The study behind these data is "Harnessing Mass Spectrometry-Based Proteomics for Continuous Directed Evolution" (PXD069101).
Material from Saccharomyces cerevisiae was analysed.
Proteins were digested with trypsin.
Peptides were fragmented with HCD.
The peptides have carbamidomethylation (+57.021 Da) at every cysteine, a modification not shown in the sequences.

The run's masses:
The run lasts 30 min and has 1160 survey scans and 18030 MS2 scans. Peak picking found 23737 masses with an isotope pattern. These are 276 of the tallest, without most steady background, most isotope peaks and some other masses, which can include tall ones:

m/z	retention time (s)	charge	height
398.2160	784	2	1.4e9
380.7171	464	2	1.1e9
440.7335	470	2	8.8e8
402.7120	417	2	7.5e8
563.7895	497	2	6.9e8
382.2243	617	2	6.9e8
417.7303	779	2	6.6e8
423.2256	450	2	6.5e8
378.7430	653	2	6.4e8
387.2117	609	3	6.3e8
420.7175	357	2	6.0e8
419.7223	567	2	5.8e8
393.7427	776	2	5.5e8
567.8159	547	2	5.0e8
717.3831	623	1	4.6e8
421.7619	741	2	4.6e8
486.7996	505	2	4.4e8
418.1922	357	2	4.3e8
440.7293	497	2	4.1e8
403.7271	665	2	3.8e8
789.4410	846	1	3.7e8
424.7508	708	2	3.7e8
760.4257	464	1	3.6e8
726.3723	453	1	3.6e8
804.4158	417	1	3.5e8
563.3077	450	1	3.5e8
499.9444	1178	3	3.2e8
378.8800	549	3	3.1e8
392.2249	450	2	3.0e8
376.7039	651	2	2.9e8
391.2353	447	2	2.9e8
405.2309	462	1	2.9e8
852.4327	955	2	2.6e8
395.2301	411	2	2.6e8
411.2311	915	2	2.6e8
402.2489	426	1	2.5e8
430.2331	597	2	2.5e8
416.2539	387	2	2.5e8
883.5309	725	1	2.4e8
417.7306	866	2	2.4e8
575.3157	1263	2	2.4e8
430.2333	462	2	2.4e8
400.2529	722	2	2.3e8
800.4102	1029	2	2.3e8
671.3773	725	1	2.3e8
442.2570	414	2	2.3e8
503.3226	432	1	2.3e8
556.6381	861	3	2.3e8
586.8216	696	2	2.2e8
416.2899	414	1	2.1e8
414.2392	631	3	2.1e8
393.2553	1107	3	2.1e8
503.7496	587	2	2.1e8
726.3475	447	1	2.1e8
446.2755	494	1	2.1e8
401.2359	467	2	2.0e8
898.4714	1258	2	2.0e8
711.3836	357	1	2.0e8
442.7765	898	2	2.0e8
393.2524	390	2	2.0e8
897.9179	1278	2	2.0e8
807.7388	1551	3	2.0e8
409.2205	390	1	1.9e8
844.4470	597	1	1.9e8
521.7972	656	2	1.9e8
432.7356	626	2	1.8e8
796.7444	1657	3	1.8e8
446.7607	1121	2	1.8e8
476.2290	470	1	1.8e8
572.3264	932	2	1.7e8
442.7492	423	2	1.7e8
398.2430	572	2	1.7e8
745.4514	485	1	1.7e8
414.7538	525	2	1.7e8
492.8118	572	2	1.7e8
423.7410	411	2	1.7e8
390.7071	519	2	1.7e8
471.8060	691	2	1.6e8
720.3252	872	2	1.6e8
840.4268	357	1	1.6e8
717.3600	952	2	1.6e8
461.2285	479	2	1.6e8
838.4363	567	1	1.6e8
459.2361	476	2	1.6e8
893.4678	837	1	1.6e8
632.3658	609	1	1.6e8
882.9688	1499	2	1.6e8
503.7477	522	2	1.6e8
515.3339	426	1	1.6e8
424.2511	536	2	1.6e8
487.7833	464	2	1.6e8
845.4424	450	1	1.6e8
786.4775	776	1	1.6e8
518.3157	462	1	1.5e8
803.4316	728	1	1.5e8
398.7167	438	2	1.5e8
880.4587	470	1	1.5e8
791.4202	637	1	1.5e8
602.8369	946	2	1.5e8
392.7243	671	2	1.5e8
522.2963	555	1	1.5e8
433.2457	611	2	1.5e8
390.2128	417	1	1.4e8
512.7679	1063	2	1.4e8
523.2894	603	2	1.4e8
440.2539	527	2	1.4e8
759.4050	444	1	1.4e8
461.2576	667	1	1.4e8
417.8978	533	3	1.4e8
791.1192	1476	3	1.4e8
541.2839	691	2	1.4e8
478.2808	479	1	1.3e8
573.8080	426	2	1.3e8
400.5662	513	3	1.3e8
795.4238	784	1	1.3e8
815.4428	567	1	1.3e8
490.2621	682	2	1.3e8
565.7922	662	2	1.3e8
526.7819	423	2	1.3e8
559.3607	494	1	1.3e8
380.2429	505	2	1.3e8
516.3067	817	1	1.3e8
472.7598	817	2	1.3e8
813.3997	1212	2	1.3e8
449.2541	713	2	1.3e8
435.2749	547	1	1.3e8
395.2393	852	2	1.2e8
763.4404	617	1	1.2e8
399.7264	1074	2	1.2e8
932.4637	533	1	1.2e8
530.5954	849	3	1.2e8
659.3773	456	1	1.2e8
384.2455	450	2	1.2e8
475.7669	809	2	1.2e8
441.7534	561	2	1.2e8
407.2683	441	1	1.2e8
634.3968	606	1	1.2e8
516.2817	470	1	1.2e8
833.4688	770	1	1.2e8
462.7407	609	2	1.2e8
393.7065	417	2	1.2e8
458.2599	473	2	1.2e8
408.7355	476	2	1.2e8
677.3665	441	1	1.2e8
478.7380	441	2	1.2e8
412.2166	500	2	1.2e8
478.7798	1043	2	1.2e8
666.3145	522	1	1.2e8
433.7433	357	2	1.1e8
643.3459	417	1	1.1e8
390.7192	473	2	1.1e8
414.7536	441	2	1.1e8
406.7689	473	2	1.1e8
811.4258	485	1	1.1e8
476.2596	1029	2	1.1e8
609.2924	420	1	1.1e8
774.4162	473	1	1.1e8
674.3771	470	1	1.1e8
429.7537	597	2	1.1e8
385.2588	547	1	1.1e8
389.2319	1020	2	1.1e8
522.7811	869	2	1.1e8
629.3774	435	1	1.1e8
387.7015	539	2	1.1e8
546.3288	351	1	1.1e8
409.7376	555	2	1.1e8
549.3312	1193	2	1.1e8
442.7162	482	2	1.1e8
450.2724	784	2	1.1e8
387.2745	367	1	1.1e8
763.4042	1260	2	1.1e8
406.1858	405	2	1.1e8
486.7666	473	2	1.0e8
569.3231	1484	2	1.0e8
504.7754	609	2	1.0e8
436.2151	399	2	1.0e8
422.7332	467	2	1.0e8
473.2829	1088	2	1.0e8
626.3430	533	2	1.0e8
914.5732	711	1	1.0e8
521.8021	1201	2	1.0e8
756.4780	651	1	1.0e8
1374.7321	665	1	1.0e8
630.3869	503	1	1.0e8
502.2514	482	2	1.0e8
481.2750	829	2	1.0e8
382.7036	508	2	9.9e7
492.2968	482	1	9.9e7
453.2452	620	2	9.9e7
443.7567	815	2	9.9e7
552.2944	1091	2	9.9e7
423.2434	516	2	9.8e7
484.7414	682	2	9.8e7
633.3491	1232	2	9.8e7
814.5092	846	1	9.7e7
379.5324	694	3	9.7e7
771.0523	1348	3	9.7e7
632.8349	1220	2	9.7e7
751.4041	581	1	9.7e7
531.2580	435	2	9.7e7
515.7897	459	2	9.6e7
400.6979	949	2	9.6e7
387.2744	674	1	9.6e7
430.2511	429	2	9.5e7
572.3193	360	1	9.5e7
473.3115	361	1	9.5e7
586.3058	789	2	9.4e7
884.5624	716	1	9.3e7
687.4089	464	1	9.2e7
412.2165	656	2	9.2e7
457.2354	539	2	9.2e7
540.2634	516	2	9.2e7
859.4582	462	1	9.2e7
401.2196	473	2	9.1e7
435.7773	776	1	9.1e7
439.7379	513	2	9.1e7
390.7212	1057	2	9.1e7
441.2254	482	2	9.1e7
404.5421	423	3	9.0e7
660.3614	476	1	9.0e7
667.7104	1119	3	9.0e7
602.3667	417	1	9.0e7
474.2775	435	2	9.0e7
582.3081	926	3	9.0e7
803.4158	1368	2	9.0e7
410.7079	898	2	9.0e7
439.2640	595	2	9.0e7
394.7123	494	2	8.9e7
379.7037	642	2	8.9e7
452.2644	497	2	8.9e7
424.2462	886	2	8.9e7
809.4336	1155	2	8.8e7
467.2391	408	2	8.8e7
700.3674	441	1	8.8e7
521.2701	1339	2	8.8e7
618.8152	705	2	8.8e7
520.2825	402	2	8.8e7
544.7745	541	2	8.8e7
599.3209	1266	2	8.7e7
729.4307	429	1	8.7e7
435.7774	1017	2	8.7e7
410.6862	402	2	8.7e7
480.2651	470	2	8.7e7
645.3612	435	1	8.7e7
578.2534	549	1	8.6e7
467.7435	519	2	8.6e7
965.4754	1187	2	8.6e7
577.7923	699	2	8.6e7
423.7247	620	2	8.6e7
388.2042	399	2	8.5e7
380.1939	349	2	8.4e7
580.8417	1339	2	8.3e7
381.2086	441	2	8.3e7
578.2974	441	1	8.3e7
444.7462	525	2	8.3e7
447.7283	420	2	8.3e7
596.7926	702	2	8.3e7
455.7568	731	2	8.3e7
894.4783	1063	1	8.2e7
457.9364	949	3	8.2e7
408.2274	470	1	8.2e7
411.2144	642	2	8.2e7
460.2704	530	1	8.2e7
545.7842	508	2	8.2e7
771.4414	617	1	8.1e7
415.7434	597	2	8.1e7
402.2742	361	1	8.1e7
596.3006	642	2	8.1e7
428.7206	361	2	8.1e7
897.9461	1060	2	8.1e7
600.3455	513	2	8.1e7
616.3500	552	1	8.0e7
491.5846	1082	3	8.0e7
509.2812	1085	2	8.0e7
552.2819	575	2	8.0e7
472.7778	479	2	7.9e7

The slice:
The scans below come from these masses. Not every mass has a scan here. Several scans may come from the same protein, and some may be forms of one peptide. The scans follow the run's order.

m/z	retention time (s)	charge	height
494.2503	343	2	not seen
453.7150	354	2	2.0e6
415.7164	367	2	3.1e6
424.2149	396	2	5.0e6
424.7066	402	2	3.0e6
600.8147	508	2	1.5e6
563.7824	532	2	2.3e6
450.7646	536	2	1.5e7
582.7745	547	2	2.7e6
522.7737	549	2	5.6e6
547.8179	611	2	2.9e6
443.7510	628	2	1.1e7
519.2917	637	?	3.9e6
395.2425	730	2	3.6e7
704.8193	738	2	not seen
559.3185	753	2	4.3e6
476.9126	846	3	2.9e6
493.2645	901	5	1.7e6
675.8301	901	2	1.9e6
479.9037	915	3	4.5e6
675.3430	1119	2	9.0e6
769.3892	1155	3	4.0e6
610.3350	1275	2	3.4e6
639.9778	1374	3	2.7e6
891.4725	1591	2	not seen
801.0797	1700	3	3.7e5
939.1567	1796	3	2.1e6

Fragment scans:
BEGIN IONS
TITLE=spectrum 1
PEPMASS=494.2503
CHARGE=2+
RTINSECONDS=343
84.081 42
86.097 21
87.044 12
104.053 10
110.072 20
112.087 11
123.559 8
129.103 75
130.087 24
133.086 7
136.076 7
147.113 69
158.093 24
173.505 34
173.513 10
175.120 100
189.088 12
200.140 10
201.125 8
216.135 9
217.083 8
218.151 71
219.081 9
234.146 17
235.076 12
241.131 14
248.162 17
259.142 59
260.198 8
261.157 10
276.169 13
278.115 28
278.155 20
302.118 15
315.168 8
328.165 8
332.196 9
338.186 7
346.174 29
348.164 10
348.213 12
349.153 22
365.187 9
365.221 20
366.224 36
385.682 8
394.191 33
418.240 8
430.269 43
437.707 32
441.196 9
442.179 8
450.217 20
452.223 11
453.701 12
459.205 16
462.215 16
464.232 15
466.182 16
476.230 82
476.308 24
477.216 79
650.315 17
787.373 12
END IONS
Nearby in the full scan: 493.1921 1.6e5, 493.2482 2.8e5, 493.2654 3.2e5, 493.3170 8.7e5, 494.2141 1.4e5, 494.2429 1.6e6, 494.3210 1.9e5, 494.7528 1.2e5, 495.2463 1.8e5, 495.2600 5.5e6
Likeliest peptide: LSHNSNSTK [0.99]
Annotation:
Imm-K-NH3: 84.081
Imm-L/I: 86.097
Imm-H: 110.072
y1-H2O+: 129.103
y1-NH3+: 130.087
y1+: 147.113
b2+: 201.125
y2+: 248.162
b3+: 338.186
y7++: 394.191
y8++: 437.707
y6+: 650.315
y7+: 787.373

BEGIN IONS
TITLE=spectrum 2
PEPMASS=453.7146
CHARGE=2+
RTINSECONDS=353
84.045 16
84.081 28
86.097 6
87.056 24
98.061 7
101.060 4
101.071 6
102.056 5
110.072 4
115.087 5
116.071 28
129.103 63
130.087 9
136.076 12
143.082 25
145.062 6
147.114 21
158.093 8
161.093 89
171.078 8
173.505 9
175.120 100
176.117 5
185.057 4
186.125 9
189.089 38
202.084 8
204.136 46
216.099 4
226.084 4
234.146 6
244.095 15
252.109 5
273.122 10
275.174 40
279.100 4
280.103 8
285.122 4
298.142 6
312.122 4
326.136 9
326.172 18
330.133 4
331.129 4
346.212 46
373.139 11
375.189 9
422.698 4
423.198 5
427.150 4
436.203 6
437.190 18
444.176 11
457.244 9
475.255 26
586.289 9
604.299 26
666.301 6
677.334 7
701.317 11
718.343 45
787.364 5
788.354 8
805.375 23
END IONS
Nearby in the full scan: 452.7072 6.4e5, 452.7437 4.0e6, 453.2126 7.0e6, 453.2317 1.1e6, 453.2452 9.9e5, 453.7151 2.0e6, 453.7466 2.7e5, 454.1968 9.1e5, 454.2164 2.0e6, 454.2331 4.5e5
Likeliest peptide: TSNEEAAGK [0.99]
Annotation:
Imm-E-H2O: 84.045
Imm-K-NH3: 84.081
Imm-N: 87.056
Imm-E: 102.056
int AA-CO: 115.087
y1-H2O+: 129.103
y1-NH3+: 130.087
int AA: 143.082
y1+: 147.114
a2+: 161.093
b2-H2O+: 171.078
y2-H2O+: 186.125
b2+: 189.089
int SN: 202.084
y2+: 204.136
int NE-CO: 216.099
int NE-H2O: 226.084
int NE: 244.095
y3+: 275.174
b3-H2O+: 285.122
int EEA-H2O: 312.122
int EEA: 330.133
int SNE: 331.129
y4+: 346.212
int NEE: 373.139
int NEEA: 444.176
y5-H2O+: 457.244
y5+: 475.255
y6-H2O+: 586.289
y6+: 604.299
y7-NH3+: 701.317
y7+: 718.343
y8-H2O+: 787.364
y8-NH3+: 788.354
y8+: 805.375

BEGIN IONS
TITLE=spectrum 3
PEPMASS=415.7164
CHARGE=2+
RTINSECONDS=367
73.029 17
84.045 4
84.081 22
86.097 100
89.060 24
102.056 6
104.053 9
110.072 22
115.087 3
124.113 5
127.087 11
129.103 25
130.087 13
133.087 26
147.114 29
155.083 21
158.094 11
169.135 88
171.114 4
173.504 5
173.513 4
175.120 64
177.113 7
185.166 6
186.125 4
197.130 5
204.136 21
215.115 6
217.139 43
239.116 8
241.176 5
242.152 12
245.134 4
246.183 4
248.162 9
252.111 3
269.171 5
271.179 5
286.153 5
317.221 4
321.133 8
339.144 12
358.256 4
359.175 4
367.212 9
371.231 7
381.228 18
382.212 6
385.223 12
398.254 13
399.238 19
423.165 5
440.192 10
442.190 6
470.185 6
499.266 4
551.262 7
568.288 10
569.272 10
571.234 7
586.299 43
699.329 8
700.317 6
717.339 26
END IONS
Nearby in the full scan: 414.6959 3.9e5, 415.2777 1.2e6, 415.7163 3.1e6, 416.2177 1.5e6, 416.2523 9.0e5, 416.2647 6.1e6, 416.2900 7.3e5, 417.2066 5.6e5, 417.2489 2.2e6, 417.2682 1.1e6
Likeliest peptide: LMSNHTK [0.99]
Annotation:
Imm-K-NH3: 84.081
Imm-L/I: 86.097
Imm-M: 104.053
Imm-H: 110.072
y1-H2O+: 129.103
y1-NH3+: 130.087
y1+: 147.114
a2+: 217.139
b2+: 245.134
y2+: 248.162
int SNH-H2O: 321.133
int SNH: 339.144
y6++: 359.175
y3-H2O+: 367.212
y3+: 385.223
int SNHT: 440.192
int MSNH: 470.185
y4+: 499.266
y5-H2O+: 568.288
y5-NH3+: 569.272
y5+: 586.299
y6-H2O+: 699.329
y6-NH3+: 700.317
y6+: 717.339

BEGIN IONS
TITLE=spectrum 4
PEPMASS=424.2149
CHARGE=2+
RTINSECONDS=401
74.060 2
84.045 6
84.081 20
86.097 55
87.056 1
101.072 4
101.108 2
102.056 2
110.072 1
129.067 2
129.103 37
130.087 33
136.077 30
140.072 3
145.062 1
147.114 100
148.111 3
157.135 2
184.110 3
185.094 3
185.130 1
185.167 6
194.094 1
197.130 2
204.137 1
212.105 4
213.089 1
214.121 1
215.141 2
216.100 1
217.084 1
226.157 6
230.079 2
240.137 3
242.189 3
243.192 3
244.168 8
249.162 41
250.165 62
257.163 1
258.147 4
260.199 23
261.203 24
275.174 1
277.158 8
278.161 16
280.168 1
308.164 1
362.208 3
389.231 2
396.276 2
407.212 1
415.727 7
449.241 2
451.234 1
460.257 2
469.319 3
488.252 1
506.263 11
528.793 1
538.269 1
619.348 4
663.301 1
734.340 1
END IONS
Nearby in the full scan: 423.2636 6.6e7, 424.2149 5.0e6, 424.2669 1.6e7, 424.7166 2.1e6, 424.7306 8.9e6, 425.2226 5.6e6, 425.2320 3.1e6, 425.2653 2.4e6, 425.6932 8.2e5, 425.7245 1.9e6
Likeliest peptide: IATDENGK [0.85]
Annotation:
Imm-T: 74.060
Imm-E-H2O: 84.045
Imm-K-NH3: 84.081
Imm-L/I: 86.097
Imm-N: 87.056
Imm-K: 101.108
Imm-E: 102.056
y1-H2O+: 129.103
y1-NH3+: 130.087
y1+: 147.114
a2+: 157.135
b2+: 185.130
y2+: 204.137
y6+: 663.301
y7+: 734.340

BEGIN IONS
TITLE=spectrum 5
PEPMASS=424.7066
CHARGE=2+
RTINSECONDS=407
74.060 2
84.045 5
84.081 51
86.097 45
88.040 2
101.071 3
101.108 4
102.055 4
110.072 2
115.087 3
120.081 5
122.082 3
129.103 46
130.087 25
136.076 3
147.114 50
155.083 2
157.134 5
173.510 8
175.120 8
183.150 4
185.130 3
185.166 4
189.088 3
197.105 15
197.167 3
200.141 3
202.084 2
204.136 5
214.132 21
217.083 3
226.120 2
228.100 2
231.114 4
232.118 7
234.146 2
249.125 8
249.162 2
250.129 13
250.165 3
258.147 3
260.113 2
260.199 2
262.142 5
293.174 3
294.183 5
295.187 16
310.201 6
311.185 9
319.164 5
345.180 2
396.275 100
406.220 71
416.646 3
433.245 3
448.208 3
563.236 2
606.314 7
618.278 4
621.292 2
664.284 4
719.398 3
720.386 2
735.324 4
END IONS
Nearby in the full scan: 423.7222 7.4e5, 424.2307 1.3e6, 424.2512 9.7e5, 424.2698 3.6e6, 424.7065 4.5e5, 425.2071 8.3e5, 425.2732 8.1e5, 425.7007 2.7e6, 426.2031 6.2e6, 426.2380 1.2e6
Compared with scan 4, this peptide measures about 0.98 Da heavier. Recurring here: scan 4's b2+, y1+ and y2+. Moved by the same mass: scan 4's y6+ to 664.284, y7+ to 735.324.
Likeliest peptide: IATDEN(deam)GK [0.99]
Annotation:
Imm-T: 74.060
Imm-E-H2O: 84.045
Imm-K-NH3: 84.081
Imm-L/I: 86.097
Imm-D: 88.040
Imm-K: 101.108
Imm-E: 102.055
y1-H2O+: 129.103
y1-NH3+: 130.087
y1+: 147.114
a2+: 157.134
b2+: 185.130
y2+: 204.136
y3+: 319.164
y4+: 448.208
y5+: 563.236
y6+: 664.284
y7+: 735.324

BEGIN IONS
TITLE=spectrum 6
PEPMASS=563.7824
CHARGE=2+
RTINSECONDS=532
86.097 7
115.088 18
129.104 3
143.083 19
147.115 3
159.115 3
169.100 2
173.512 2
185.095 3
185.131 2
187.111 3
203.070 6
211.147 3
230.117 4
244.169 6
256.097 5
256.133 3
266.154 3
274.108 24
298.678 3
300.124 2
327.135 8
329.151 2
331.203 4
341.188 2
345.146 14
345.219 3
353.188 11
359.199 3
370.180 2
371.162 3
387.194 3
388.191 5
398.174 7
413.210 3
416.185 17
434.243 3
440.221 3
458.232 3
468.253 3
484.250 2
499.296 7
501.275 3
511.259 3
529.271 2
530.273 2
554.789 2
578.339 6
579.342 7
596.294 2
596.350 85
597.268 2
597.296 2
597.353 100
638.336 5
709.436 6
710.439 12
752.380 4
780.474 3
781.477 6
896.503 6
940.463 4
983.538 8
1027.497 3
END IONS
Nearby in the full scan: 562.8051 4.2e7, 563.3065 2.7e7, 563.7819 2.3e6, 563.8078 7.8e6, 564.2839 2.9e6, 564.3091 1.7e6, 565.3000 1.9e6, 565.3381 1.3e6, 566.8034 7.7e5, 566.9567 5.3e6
Likeliest peptide: VSSTNGFSATR [0.85]
Annotation:
a2+: 159.115
b2-H2O+: 169.100
b2+: 187.111
b3-H2O+: 256.133
y4+: 434.243
y6+: 638.336
y7+: 752.380
y9+: 940.463
y10+: 1027.497

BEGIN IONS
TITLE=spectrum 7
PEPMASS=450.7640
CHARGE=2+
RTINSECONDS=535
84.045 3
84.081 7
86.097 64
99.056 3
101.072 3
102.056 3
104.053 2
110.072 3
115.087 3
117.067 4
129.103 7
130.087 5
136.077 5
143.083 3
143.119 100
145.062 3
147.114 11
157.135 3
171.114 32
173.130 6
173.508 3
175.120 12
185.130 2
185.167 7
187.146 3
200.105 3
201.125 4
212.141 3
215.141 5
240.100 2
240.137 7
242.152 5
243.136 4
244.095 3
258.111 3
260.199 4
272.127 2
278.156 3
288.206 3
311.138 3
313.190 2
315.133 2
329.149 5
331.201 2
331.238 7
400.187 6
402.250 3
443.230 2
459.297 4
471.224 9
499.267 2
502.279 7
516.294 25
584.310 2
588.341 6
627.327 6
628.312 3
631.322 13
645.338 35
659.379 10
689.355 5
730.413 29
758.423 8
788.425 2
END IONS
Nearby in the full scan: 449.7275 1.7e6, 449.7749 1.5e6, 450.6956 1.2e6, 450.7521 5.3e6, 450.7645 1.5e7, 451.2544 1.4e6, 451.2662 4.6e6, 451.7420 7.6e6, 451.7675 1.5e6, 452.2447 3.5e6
Likeliest peptide: AVAAEQALK [0.99]
Annotation:
Imm-E-H2O: 84.045
Imm-K-NH3: 84.081
Imm-L/I: 86.097
Imm-Q: 101.072
Imm-E: 102.056
int AA-CO: 115.087
y1-H2O+: 129.103
y1-NH3+: 130.087
int AA: 143.083
a2+: 143.119
y1+: 147.114
int AL-CO: 157.135
b2+: 171.114
int AL: 185.130
int QA: 200.105
int EQ-H2O: 240.100
b3+: 242.152
int EQ: 258.111
y2+: 260.199
int AAE: 272.127
int AEQ-H2O: 311.138
b4+: 313.190
int AEQ: 329.149
y3+: 331.238
int AAEQ: 400.187
y4+: 459.297
y5+: 588.341
y6+: 659.379
y7+: 730.413

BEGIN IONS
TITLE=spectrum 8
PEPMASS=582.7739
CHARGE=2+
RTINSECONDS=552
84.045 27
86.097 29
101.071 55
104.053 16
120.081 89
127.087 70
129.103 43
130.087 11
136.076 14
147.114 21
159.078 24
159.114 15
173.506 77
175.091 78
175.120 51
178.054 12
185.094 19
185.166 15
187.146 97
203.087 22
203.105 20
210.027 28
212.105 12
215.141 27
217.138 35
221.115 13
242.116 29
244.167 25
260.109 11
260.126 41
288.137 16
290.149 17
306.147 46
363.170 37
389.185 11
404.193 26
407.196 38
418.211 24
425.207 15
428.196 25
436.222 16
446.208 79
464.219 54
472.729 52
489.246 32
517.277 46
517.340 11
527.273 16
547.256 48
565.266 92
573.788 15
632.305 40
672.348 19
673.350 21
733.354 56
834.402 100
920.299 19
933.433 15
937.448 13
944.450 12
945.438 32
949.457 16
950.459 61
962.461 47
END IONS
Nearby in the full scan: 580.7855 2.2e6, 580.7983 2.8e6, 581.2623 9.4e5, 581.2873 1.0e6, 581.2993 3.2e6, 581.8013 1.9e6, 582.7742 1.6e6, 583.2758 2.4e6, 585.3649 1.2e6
Likeliest peptide: AMQTTDLNDR [0.99]
Annotation:
Imm-Q-NH3: 84.045
Imm-L/I: 86.097
Imm-Q: 101.071
Imm-M: 104.053
a2+: 175.091
y1+: 175.120
b2+: 203.087
y2+: 290.149
y3+: 404.193
y8-H2O++: 472.729
y4+: 517.277
y9++: 547.256
y5+: 632.305
y6+: 733.354
y7+: 834.402
y8-H2O+: 944.450
y8-NH3+: 945.438
y8+: 962.461

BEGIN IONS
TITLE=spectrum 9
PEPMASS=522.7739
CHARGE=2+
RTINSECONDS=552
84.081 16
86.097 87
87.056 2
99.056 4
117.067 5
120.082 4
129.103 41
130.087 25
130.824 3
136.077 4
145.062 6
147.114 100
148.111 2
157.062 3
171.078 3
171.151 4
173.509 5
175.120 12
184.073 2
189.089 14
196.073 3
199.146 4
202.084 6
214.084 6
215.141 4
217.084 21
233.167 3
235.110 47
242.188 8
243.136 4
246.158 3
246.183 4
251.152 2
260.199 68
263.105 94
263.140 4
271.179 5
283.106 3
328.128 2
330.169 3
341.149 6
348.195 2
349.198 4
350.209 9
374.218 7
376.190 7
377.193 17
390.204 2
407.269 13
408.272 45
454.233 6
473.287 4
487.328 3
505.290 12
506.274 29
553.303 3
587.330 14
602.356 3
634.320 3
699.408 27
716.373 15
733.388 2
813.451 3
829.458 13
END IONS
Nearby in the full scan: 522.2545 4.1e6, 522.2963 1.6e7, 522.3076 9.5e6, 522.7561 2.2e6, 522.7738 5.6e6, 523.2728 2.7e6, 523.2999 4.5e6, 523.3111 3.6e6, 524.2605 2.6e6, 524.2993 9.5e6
Likeliest peptide: GSSNPDQLVK [0.99]
Annotation:
Imm-K-NH3: 84.081
Imm-L/I: 86.097
Imm-N: 87.056
a2+: 117.067
y1-H2O+: 129.103
y1-NH3+: 130.087
b2+: 145.062
y1+: 147.114
b3-H2O+: 214.084
y2+: 246.183
b4-H2O+: 328.128
int PDQ: 341.149
y6++: 350.209
int PDQL: 454.233
y4+: 487.328
int PDQLV: 553.303
y5+: 602.356
y6+: 699.408
y7+: 813.451

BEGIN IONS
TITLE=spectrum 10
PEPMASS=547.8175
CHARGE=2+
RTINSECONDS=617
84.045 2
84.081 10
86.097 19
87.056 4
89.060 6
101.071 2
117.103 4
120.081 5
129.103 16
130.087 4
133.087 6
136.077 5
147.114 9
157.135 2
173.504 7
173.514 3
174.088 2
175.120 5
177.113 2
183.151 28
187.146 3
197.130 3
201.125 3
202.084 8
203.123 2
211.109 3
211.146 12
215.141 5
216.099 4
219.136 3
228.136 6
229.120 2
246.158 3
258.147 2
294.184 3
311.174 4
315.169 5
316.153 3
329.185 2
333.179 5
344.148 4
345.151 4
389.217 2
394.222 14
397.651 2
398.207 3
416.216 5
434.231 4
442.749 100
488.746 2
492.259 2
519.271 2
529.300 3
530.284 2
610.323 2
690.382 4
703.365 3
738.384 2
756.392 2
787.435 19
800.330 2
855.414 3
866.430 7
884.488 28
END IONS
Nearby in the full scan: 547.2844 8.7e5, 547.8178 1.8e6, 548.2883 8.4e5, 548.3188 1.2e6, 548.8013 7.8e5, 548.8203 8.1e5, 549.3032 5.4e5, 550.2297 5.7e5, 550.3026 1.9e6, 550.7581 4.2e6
Likeliest peptide: PLPPSTLNQK [0.99]
Annotation:
Imm-Q-NH3: 84.045
Imm-K-NH3: 84.081
Imm-L/I: 86.097
Imm-N: 87.056
Imm-Q: 101.071
y1-H2O+: 129.103
y1-NH3+: 130.087
y1+: 147.114
a2+: 183.151
int TL-CO: 187.146
int TL-H2O: 197.130
b2+: 211.146
int TL: 215.141
int LN: 228.136
y2-NH3+: 258.147
int TLN-H2O: 311.174
int TLN: 329.185
y3+: 389.217
y7++: 394.222
int STLN: 416.216
y8-NH3++: 434.231
y8++: 442.749
int PPSTLN: 610.323
y6+: 690.382
y7+: 787.435
y8+: 884.488

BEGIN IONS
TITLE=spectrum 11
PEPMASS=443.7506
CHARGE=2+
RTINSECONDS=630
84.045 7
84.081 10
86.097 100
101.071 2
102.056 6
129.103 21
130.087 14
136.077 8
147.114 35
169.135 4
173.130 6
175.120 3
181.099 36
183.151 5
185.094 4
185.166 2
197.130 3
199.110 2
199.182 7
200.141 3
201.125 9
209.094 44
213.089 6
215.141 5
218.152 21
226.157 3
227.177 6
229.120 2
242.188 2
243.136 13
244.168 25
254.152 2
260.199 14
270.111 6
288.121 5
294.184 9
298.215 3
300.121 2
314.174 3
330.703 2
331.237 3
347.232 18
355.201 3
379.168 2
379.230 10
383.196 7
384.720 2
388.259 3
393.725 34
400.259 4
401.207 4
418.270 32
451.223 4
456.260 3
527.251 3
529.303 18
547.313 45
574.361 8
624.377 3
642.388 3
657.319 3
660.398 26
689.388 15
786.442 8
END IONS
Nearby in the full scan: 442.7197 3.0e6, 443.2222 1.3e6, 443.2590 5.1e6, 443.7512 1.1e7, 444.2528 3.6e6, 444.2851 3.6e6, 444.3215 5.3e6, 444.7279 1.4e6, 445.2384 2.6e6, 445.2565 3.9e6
Likeliest peptide: EPIEASIK [0.99]
Annotation:
Imm-E-H2O: 84.045
Imm-K-NH3: 84.081
Imm-L/I: 86.097
a1+: 102.056
y1-H2O+: 129.103
y1-NH3+: 130.087
y1+: 147.114
a2+: 199.110
y4-NH3++: 201.125
b2-H2O+: 209.094
int IE-CO: 215.141
y2-H2O+: 242.188
int IE: 243.136
y2+: 260.199
int EAS-H2O: 270.111
int EAS: 288.121
int IEA: 314.174
y6++: 330.703
y3+: 347.232
y7++: 379.230
y4-H2O+: 400.259
int IEAS: 401.207
y4+: 418.270
b4-H2O+: 451.223
y5-H2O+: 529.303
y5+: 547.313
y6-H2O+: 642.388
y6+: 660.398
Likely interfering peptide: VPDSVQLK (2+), giving b2+ 197.130, y3+ 388.259, y5+ 574.361, y6+ 689.388, y7+ 786.442

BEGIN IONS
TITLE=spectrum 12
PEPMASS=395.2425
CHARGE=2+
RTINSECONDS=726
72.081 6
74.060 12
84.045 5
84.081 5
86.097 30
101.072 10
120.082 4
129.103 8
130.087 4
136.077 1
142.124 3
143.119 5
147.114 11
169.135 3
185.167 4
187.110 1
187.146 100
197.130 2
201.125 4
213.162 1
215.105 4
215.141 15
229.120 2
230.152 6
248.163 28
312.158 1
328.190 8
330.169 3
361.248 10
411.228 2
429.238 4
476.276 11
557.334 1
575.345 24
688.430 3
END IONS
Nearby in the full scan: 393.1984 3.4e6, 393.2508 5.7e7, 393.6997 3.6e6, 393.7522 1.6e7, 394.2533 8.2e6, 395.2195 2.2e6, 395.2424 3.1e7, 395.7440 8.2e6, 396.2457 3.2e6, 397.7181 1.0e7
Likeliest peptide: TLVDITK [0.98]
Annotation:
Imm-V: 72.081
a1+: 74.060
Imm-K-NH3: 84.081
Imm-L/I: 86.097
y1-H2O+: 129.103
y1-NH3+: 130.087
y1+: 147.114
int LV-CO: 185.167
int VD-CO: 187.110
a2+: 187.146
b2-H2O+: 197.130
int DI-CO: 201.125
int LV: 213.162
int VD: 215.105
b2+: 215.141
int DI: 229.120
y2-H2O+: 230.152
y2+: 248.163
int DIT-H2O: 312.158
int LVD: 328.190
int DIT: 330.169
y3+: 361.248
b4-H2O+: 411.228
b4+: 429.238
y4+: 476.276
y5-H2O+: 557.334
y5+: 575.345
y6+: 688.430

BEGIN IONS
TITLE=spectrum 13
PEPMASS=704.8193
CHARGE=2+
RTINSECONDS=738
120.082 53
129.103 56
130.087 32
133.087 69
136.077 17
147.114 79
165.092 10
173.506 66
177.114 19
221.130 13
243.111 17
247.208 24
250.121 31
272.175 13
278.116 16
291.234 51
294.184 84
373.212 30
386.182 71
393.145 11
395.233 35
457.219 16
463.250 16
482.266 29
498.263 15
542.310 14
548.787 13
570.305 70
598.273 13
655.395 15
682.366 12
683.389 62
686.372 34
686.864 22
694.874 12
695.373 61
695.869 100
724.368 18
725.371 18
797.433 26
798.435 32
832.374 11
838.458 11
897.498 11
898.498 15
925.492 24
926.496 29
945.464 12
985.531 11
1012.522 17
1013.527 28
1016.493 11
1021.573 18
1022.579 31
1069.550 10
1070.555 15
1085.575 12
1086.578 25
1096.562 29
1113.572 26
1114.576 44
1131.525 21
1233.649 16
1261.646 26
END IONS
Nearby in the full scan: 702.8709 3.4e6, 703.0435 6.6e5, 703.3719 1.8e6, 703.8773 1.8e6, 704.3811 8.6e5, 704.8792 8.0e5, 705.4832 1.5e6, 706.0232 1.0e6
Likeliest peptide: NYDALDQTDPEK [0.90]
Annotation:
y1-H2O+: 129.103
y1-NH3+: 130.087
Imm-Y: 136.077
y1+: 147.114
a2+: 250.121
b2+: 278.116
y3+: 373.212
b3+: 393.145
y7+: 832.374
y8+: 945.464
y9+: 1016.493
y10+: 1131.525

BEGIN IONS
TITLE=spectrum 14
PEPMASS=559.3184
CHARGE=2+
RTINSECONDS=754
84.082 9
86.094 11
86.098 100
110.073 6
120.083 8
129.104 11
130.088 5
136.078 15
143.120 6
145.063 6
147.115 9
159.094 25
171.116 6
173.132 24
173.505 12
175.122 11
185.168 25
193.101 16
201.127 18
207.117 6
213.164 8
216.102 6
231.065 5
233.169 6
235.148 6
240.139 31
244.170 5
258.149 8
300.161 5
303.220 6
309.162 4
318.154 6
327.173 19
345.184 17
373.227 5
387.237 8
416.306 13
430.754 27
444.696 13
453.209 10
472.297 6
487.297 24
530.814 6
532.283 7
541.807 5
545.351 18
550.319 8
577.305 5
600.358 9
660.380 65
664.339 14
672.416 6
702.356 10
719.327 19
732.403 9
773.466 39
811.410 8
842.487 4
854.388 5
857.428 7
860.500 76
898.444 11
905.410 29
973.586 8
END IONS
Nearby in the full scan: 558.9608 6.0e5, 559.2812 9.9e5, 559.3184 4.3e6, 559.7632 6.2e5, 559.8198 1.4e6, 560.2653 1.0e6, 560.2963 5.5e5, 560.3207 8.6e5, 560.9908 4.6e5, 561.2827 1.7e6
Likeliest peptide: GSLSIDEIRK [0.99]
Annotation:
Imm-K-NH3: 84.082
Imm-L/I: 86.098
y1-H2O+: 129.104
y1-NH3+: 130.088
b2+: 145.063
y1+: 147.115
int SL-CO: 173.132
int SL: 201.127
b3-H2O+: 240.139
b3+: 258.149
y2+: 303.220
b4-H2O+: 327.173
b4+: 345.184
y6++: 387.237
y3+: 416.306
y7++: 430.754
y8++: 487.297
y9++: 530.814
y4+: 545.351
precursor-H2O++: 550.319
y5+: 660.380
y6+: 773.466
y7-H2O+: 842.487
y7+: 860.500
y8+: 973.586

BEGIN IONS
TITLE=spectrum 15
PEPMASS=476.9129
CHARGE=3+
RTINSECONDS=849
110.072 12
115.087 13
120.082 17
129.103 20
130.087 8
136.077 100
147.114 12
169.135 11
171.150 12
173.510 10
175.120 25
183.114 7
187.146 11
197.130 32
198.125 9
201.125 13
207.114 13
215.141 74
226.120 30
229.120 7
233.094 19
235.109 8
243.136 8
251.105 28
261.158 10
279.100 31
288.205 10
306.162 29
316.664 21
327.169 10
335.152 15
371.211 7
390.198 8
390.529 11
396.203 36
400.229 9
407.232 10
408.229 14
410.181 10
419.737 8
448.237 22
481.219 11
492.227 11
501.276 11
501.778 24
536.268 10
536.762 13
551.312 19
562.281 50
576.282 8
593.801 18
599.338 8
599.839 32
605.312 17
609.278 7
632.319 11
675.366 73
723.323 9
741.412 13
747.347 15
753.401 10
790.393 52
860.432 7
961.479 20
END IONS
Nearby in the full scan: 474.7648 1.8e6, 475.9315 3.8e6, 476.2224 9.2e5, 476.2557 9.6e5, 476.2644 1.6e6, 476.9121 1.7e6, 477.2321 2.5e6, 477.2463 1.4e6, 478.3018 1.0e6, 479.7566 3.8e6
Likeliest peptide: ELPQTLDSHFNK [0.99]
Annotation:
Imm-H: 110.072
Imm-F: 120.082
y1-H2O+: 129.103
y1-NH3+: 130.087
y1+: 147.114
a2+: 215.141
b2+: 243.136
y2+: 261.158
y5++: 316.664
int PQT: 327.169
y10+++: 396.203
y3+: 408.229
y9-H2O++: 536.268
y9-NH3++: 536.762
b10-NH3++: 576.282
y10++: 593.801
y5+: 632.319
y6+: 747.347
y7+: 860.432
y8+: 961.479

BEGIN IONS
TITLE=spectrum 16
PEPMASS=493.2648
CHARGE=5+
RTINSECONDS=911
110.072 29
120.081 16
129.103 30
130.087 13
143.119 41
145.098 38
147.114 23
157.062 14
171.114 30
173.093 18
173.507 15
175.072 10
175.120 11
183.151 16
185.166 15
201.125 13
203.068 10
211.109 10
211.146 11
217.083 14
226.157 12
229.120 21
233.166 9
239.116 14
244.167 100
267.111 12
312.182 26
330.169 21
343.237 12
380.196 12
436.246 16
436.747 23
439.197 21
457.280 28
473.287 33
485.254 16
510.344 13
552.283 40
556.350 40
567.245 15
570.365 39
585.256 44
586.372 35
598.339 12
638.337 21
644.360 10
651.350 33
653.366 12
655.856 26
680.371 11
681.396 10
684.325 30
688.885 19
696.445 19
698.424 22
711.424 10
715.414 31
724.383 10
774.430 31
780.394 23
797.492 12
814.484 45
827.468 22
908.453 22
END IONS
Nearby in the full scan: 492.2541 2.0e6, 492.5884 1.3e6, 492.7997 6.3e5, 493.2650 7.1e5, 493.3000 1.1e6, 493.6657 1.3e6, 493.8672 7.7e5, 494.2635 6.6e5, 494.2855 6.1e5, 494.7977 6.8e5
Likeliest peptide: ETDKEVVLTHPADETTSVHILK [0.90]
Annotation:
Imm-H: 110.072
y1-H2O+: 129.103
y1-NH3+: 130.087
y1+: 147.114
y4+: 510.344
b5-H2O+: 585.256
y12++: 655.856
b6-H2O+: 684.325
y6+: 696.445
y13++: 724.383
y7+: 797.492

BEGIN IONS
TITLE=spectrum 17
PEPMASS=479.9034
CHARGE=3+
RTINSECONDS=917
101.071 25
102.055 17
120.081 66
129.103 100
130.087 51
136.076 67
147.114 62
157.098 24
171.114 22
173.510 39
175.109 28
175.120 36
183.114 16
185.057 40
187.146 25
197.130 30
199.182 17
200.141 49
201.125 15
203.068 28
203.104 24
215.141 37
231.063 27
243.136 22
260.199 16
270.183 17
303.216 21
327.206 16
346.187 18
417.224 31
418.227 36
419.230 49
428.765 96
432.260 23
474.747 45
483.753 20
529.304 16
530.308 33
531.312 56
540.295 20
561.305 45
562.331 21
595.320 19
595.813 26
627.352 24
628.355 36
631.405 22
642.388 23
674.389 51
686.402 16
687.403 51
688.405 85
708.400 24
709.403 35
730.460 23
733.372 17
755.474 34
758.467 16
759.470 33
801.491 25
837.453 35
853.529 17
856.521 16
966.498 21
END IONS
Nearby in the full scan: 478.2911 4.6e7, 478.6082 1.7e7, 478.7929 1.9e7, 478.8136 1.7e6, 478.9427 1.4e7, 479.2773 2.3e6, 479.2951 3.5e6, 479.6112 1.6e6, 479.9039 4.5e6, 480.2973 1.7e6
Likeliest peptide: DDQLEYLEEKR [0.99]
Annotation:
Imm-Q: 101.071
Imm-E: 102.055
Imm-Y: 136.076
y1+: 175.120
a2+: 203.068
b2+: 231.063
y2+: 303.216
y6++: 419.230
y3+: 432.260
y7-H2O++: 474.747
y7++: 483.753
y8++: 540.295
y4+: 561.305
y9-H2O++: 595.320
y9-NH3++: 595.813
y5+: 674.389
y6+: 837.453
y7+: 966.498

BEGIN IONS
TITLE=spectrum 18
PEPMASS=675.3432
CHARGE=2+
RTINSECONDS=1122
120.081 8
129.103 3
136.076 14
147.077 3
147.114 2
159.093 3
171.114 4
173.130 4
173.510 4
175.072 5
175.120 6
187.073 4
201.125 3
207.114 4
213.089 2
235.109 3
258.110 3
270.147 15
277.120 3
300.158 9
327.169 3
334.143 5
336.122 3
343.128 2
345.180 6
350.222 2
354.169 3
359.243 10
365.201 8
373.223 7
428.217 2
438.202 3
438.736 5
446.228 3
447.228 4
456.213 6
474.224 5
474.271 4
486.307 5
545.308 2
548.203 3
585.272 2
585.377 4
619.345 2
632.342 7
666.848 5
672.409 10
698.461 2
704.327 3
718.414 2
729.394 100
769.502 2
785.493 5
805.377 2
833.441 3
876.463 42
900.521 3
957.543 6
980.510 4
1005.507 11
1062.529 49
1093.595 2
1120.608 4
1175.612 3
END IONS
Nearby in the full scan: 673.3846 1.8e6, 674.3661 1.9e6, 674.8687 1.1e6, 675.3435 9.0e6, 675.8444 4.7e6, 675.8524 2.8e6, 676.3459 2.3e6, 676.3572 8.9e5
Likeliest peptide: SSIGEFPSADALR [0.99]
Annotation:
Imm-F: 120.081
a2+: 147.077
int IG: 171.114
int SI-CO: 173.130
b2+: 175.072
y1+: 175.120
int GE: 187.073
int SI: 201.125
int ADA: 258.110
b3-H2O+: 270.147
int EF: 277.120
int IGE: 300.158
b4-H2O+: 327.169
int GEF: 334.143
b4+: 345.180
y3+: 359.243
y7++: 365.201
y8++: 438.736
a5+: 446.228
int IGEF: 447.228
b5-H2O+: 456.213
b5+: 474.224
y4+: 474.271
y5+: 545.308
y6+: 632.342
y7+: 729.394
b8+: 805.377
y8+: 876.463
y9+: 1005.507
y10+: 1062.529
y11+: 1175.612

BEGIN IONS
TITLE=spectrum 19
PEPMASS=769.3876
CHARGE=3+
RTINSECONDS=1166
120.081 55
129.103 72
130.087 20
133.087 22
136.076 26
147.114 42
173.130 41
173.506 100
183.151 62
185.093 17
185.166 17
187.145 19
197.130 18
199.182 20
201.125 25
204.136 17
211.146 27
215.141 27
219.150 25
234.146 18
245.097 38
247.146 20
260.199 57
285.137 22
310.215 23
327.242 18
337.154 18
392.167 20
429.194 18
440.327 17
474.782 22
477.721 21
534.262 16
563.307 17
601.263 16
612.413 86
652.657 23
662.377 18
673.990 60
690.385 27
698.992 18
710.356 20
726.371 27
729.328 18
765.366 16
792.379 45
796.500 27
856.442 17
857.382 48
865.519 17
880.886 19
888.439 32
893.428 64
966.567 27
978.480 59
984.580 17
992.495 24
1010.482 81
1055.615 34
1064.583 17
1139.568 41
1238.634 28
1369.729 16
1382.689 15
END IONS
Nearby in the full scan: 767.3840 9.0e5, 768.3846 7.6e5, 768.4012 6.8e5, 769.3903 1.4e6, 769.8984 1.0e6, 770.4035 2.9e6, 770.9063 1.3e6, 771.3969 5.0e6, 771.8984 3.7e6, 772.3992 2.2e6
Likeliest peptide: SQQQEQQPIVFVTGTDTDVGK with an M+1 precursor [0.99]
Annotation:
Imm-F: 120.081
y1-H2O+: 129.103
y1-NH3+: 130.087
y1+: 147.114
y2+: 204.136
int PIV: 310.215
b5+: 601.263
b6+: 729.328
y8+: 792.379
b7+: 857.382
y9+: 893.428
y10+: 992.495
y11+: 1139.568
y12+: 1238.634

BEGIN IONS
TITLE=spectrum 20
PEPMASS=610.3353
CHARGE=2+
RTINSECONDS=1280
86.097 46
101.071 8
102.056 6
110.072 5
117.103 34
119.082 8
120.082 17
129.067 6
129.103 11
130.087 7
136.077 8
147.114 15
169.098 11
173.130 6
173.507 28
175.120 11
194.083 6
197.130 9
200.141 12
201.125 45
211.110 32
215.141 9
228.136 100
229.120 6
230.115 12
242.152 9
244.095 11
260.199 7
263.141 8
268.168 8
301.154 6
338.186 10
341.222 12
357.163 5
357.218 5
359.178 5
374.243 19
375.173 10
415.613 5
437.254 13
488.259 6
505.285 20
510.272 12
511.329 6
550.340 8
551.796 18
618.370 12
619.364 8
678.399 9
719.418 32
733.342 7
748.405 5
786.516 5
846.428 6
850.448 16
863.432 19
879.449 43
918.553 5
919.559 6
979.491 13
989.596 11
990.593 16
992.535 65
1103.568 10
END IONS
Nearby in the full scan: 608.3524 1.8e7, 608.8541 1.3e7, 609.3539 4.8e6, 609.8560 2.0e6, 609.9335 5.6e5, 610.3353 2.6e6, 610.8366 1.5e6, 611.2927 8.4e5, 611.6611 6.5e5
Likeliest peptide: VQLCTLMNIK [0.99]
Annotation:
Imm-L/I: 86.097
Imm-Q: 101.071
y1-H2O+: 129.103
y1-NH3+: 130.087
y1+: 147.114
int TL-H2O: 197.130
a2+: 200.141
b2-NH3+: 211.110
int TL: 215.141
b2+: 228.136
int QL: 242.152
y2+: 260.199
b3+: 341.222
int LCT-H2O: 357.163
y3-NH3+: 357.218
int LMN: 359.178
y3+: 374.243
int LCT: 375.173
y4-NH3+: 488.259
y4+: 505.285
y9-H2O++: 551.796
y5+: 618.370
y6+: 719.418
b7+: 846.428
y7+: 879.449
y8+: 992.535
y9-NH3+: 1103.568

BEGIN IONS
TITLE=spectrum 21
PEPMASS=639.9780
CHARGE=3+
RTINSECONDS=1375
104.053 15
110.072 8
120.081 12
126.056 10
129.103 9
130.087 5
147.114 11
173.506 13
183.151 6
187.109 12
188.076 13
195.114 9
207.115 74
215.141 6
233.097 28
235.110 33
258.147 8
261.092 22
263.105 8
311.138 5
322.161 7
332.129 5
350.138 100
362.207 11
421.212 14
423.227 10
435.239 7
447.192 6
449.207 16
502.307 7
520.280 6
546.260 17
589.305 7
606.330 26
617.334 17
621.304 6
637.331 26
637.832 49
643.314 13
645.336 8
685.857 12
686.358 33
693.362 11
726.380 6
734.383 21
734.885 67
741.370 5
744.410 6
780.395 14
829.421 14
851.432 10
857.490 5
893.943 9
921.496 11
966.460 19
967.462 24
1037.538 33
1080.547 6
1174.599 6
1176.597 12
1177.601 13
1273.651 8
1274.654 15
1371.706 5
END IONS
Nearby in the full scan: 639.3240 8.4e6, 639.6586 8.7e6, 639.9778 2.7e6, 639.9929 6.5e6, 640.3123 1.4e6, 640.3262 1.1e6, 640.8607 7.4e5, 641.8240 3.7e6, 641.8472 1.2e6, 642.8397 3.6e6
Likeliest peptide: MEADPSLHPLFEQFEK [0.99]
Annotation:
Imm-M: 104.053
Imm-H: 110.072
Imm-F: 120.081
y1-H2O+: 129.103
y1-NH3+: 130.087
y1+: 147.114
a2+: 233.097
y2-H2O+: 258.147
b2+: 261.092
b3+: 332.129
y3+: 423.227
y14++: 829.421
y15++: 893.943
y8+: 1037.538
y9+: 1174.599

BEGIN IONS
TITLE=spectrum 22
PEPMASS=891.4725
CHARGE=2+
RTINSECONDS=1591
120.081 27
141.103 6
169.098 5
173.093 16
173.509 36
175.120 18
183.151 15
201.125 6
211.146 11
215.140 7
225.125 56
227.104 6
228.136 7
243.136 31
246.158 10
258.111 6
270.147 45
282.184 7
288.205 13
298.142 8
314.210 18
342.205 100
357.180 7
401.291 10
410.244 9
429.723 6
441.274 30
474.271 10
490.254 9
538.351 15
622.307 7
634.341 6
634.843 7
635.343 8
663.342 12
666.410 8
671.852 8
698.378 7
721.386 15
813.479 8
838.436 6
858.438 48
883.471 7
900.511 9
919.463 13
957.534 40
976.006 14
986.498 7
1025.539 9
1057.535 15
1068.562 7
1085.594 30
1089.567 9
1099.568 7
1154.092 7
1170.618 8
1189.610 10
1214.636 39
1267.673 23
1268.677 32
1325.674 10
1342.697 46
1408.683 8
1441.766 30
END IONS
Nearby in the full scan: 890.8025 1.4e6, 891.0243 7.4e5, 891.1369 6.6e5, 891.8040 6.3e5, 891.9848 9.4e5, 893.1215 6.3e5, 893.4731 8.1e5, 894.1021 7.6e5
Likeliest peptide: not identified

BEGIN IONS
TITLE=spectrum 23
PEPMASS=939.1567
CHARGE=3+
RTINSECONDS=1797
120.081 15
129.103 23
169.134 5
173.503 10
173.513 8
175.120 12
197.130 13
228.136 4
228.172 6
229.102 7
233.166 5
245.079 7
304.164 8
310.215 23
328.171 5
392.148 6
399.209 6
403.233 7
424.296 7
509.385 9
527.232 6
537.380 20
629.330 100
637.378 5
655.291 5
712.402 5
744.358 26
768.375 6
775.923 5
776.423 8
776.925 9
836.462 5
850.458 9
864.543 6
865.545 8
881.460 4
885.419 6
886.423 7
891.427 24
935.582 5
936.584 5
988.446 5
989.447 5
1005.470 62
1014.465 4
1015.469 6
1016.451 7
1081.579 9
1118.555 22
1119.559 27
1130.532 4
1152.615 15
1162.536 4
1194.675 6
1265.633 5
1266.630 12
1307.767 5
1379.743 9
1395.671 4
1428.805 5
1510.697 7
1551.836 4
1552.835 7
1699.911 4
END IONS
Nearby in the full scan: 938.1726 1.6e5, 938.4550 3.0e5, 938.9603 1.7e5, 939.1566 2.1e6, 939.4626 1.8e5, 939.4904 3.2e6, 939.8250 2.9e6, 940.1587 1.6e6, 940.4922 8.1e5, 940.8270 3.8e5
Likeliest peptide: KVPVLPMVAGGSGLDEFINFDPEVER [0.99]
Annotation:
Imm-F: 120.081
int VP-CO: 169.134
y1+: 175.120
int VP: 197.130
int IN: 228.136
b2+: 228.172
int PM: 229.102
int DE: 245.079
y2+: 304.164
int PVL: 310.215
int PMV: 328.171
int DEF: 392.148
int PMVA: 399.209
y3+: 403.233
b4+: 424.296
a5+: 509.385
b5+: 537.380
y5+: 629.330
int PVLPMV: 637.378
y6+: 744.358
b16++: 775.923
b16++ isotope: 776.423
b16++ 2nd isotope: 776.925
b8+: 864.543
y7+: 891.427
b9+: 935.582
b9+ isotope: 936.584
y8-NH3+: 988.446
y8-NH3+ isotope: 989.447
y8+: 1005.470
y9+: 1118.555
y9+ isotope: 1119.559
y10+: 1265.633

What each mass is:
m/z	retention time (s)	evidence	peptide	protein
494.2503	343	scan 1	LSHNSNSTK	YJL068C
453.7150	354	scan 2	TSNEEAAGK	PAB1
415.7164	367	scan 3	LMSNHTK	GGC1
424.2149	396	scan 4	IATDENGK	PAB1
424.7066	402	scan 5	IATDEN(deam)GK	PAB1
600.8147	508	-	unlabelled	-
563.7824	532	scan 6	VSSTNGFSATR	ARG5,6
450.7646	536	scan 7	AVAAEQALK	TRP3
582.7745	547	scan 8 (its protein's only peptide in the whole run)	AMQTTDLNDR	NNR2 (rests on one peptide)
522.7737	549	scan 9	GSSNPDQLVK	CKA2
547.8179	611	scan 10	PLPPSTLNQK	CKA2
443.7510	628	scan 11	EPIEASIK	ARG5,6
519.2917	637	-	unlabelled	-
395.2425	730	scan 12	TLVDITK	HSC82 (or a close relative)
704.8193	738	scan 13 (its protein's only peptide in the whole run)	NYDALDQTDPEK	HAT1 (rests on one peptide)
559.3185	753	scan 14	GSLSIDEIRK	ARG5,6
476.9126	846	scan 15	ELPQTLDSHFNK	YJL068C
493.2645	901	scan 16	ETDKEVVLTHPADETTSVHILK	YMR099C
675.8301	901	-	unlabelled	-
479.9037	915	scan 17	DDQLEYLEEKR	HSC82 (or a close relative)
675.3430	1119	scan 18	SSIGEFPSADALR	ARG5,6
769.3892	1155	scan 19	SQQQEQQPIVFVTGTDTDVGK with an M+1 precursor	BIO4
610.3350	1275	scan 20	VQLCTLMNIK	BIO2
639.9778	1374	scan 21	MEADPSLHPLFEQFEK	RPN9
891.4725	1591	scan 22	unlabelled	-
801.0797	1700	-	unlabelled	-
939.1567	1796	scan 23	KVPVLPMVAGGSGLDEFINFDPEVER	ILV2

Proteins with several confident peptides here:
- Scans 1 and 15: 2 peptides of S-formylglutathione hydrolase (YJL068C, P40363). These scans cover residues 17-25 and 132-143 of its 299 residues.
- Scans 2, 4 and 5: 2 peptides of Polyadenylate-binding protein, cytoplasmic and nuclear (PAB1, P04147). These scans cover residues 157-164 and 521-529 of its 577 residues.
- Scans 6, 11, 14 and 18: 4 peptides of Protein ARG5,6, mitochondrial (ARG5,6, Q01217). These scans cover residues 58-68, 220-227, 358-370 and 769-778 of its 863 residues.
- Scans 9 and 10: 2 peptides of Casein kinase II subunit alpha' (CKA2, P19454). These scans cover residues 2-11 and 246-255 of its 339 residues.
- Scans 12 and 17: 2 peptides of ATP-dependent molecular chaperone HSC82 (HSC82, P15108). These scans cover residues 179-189 and 516-522 of its 705 residues. Each could also come from a close relative.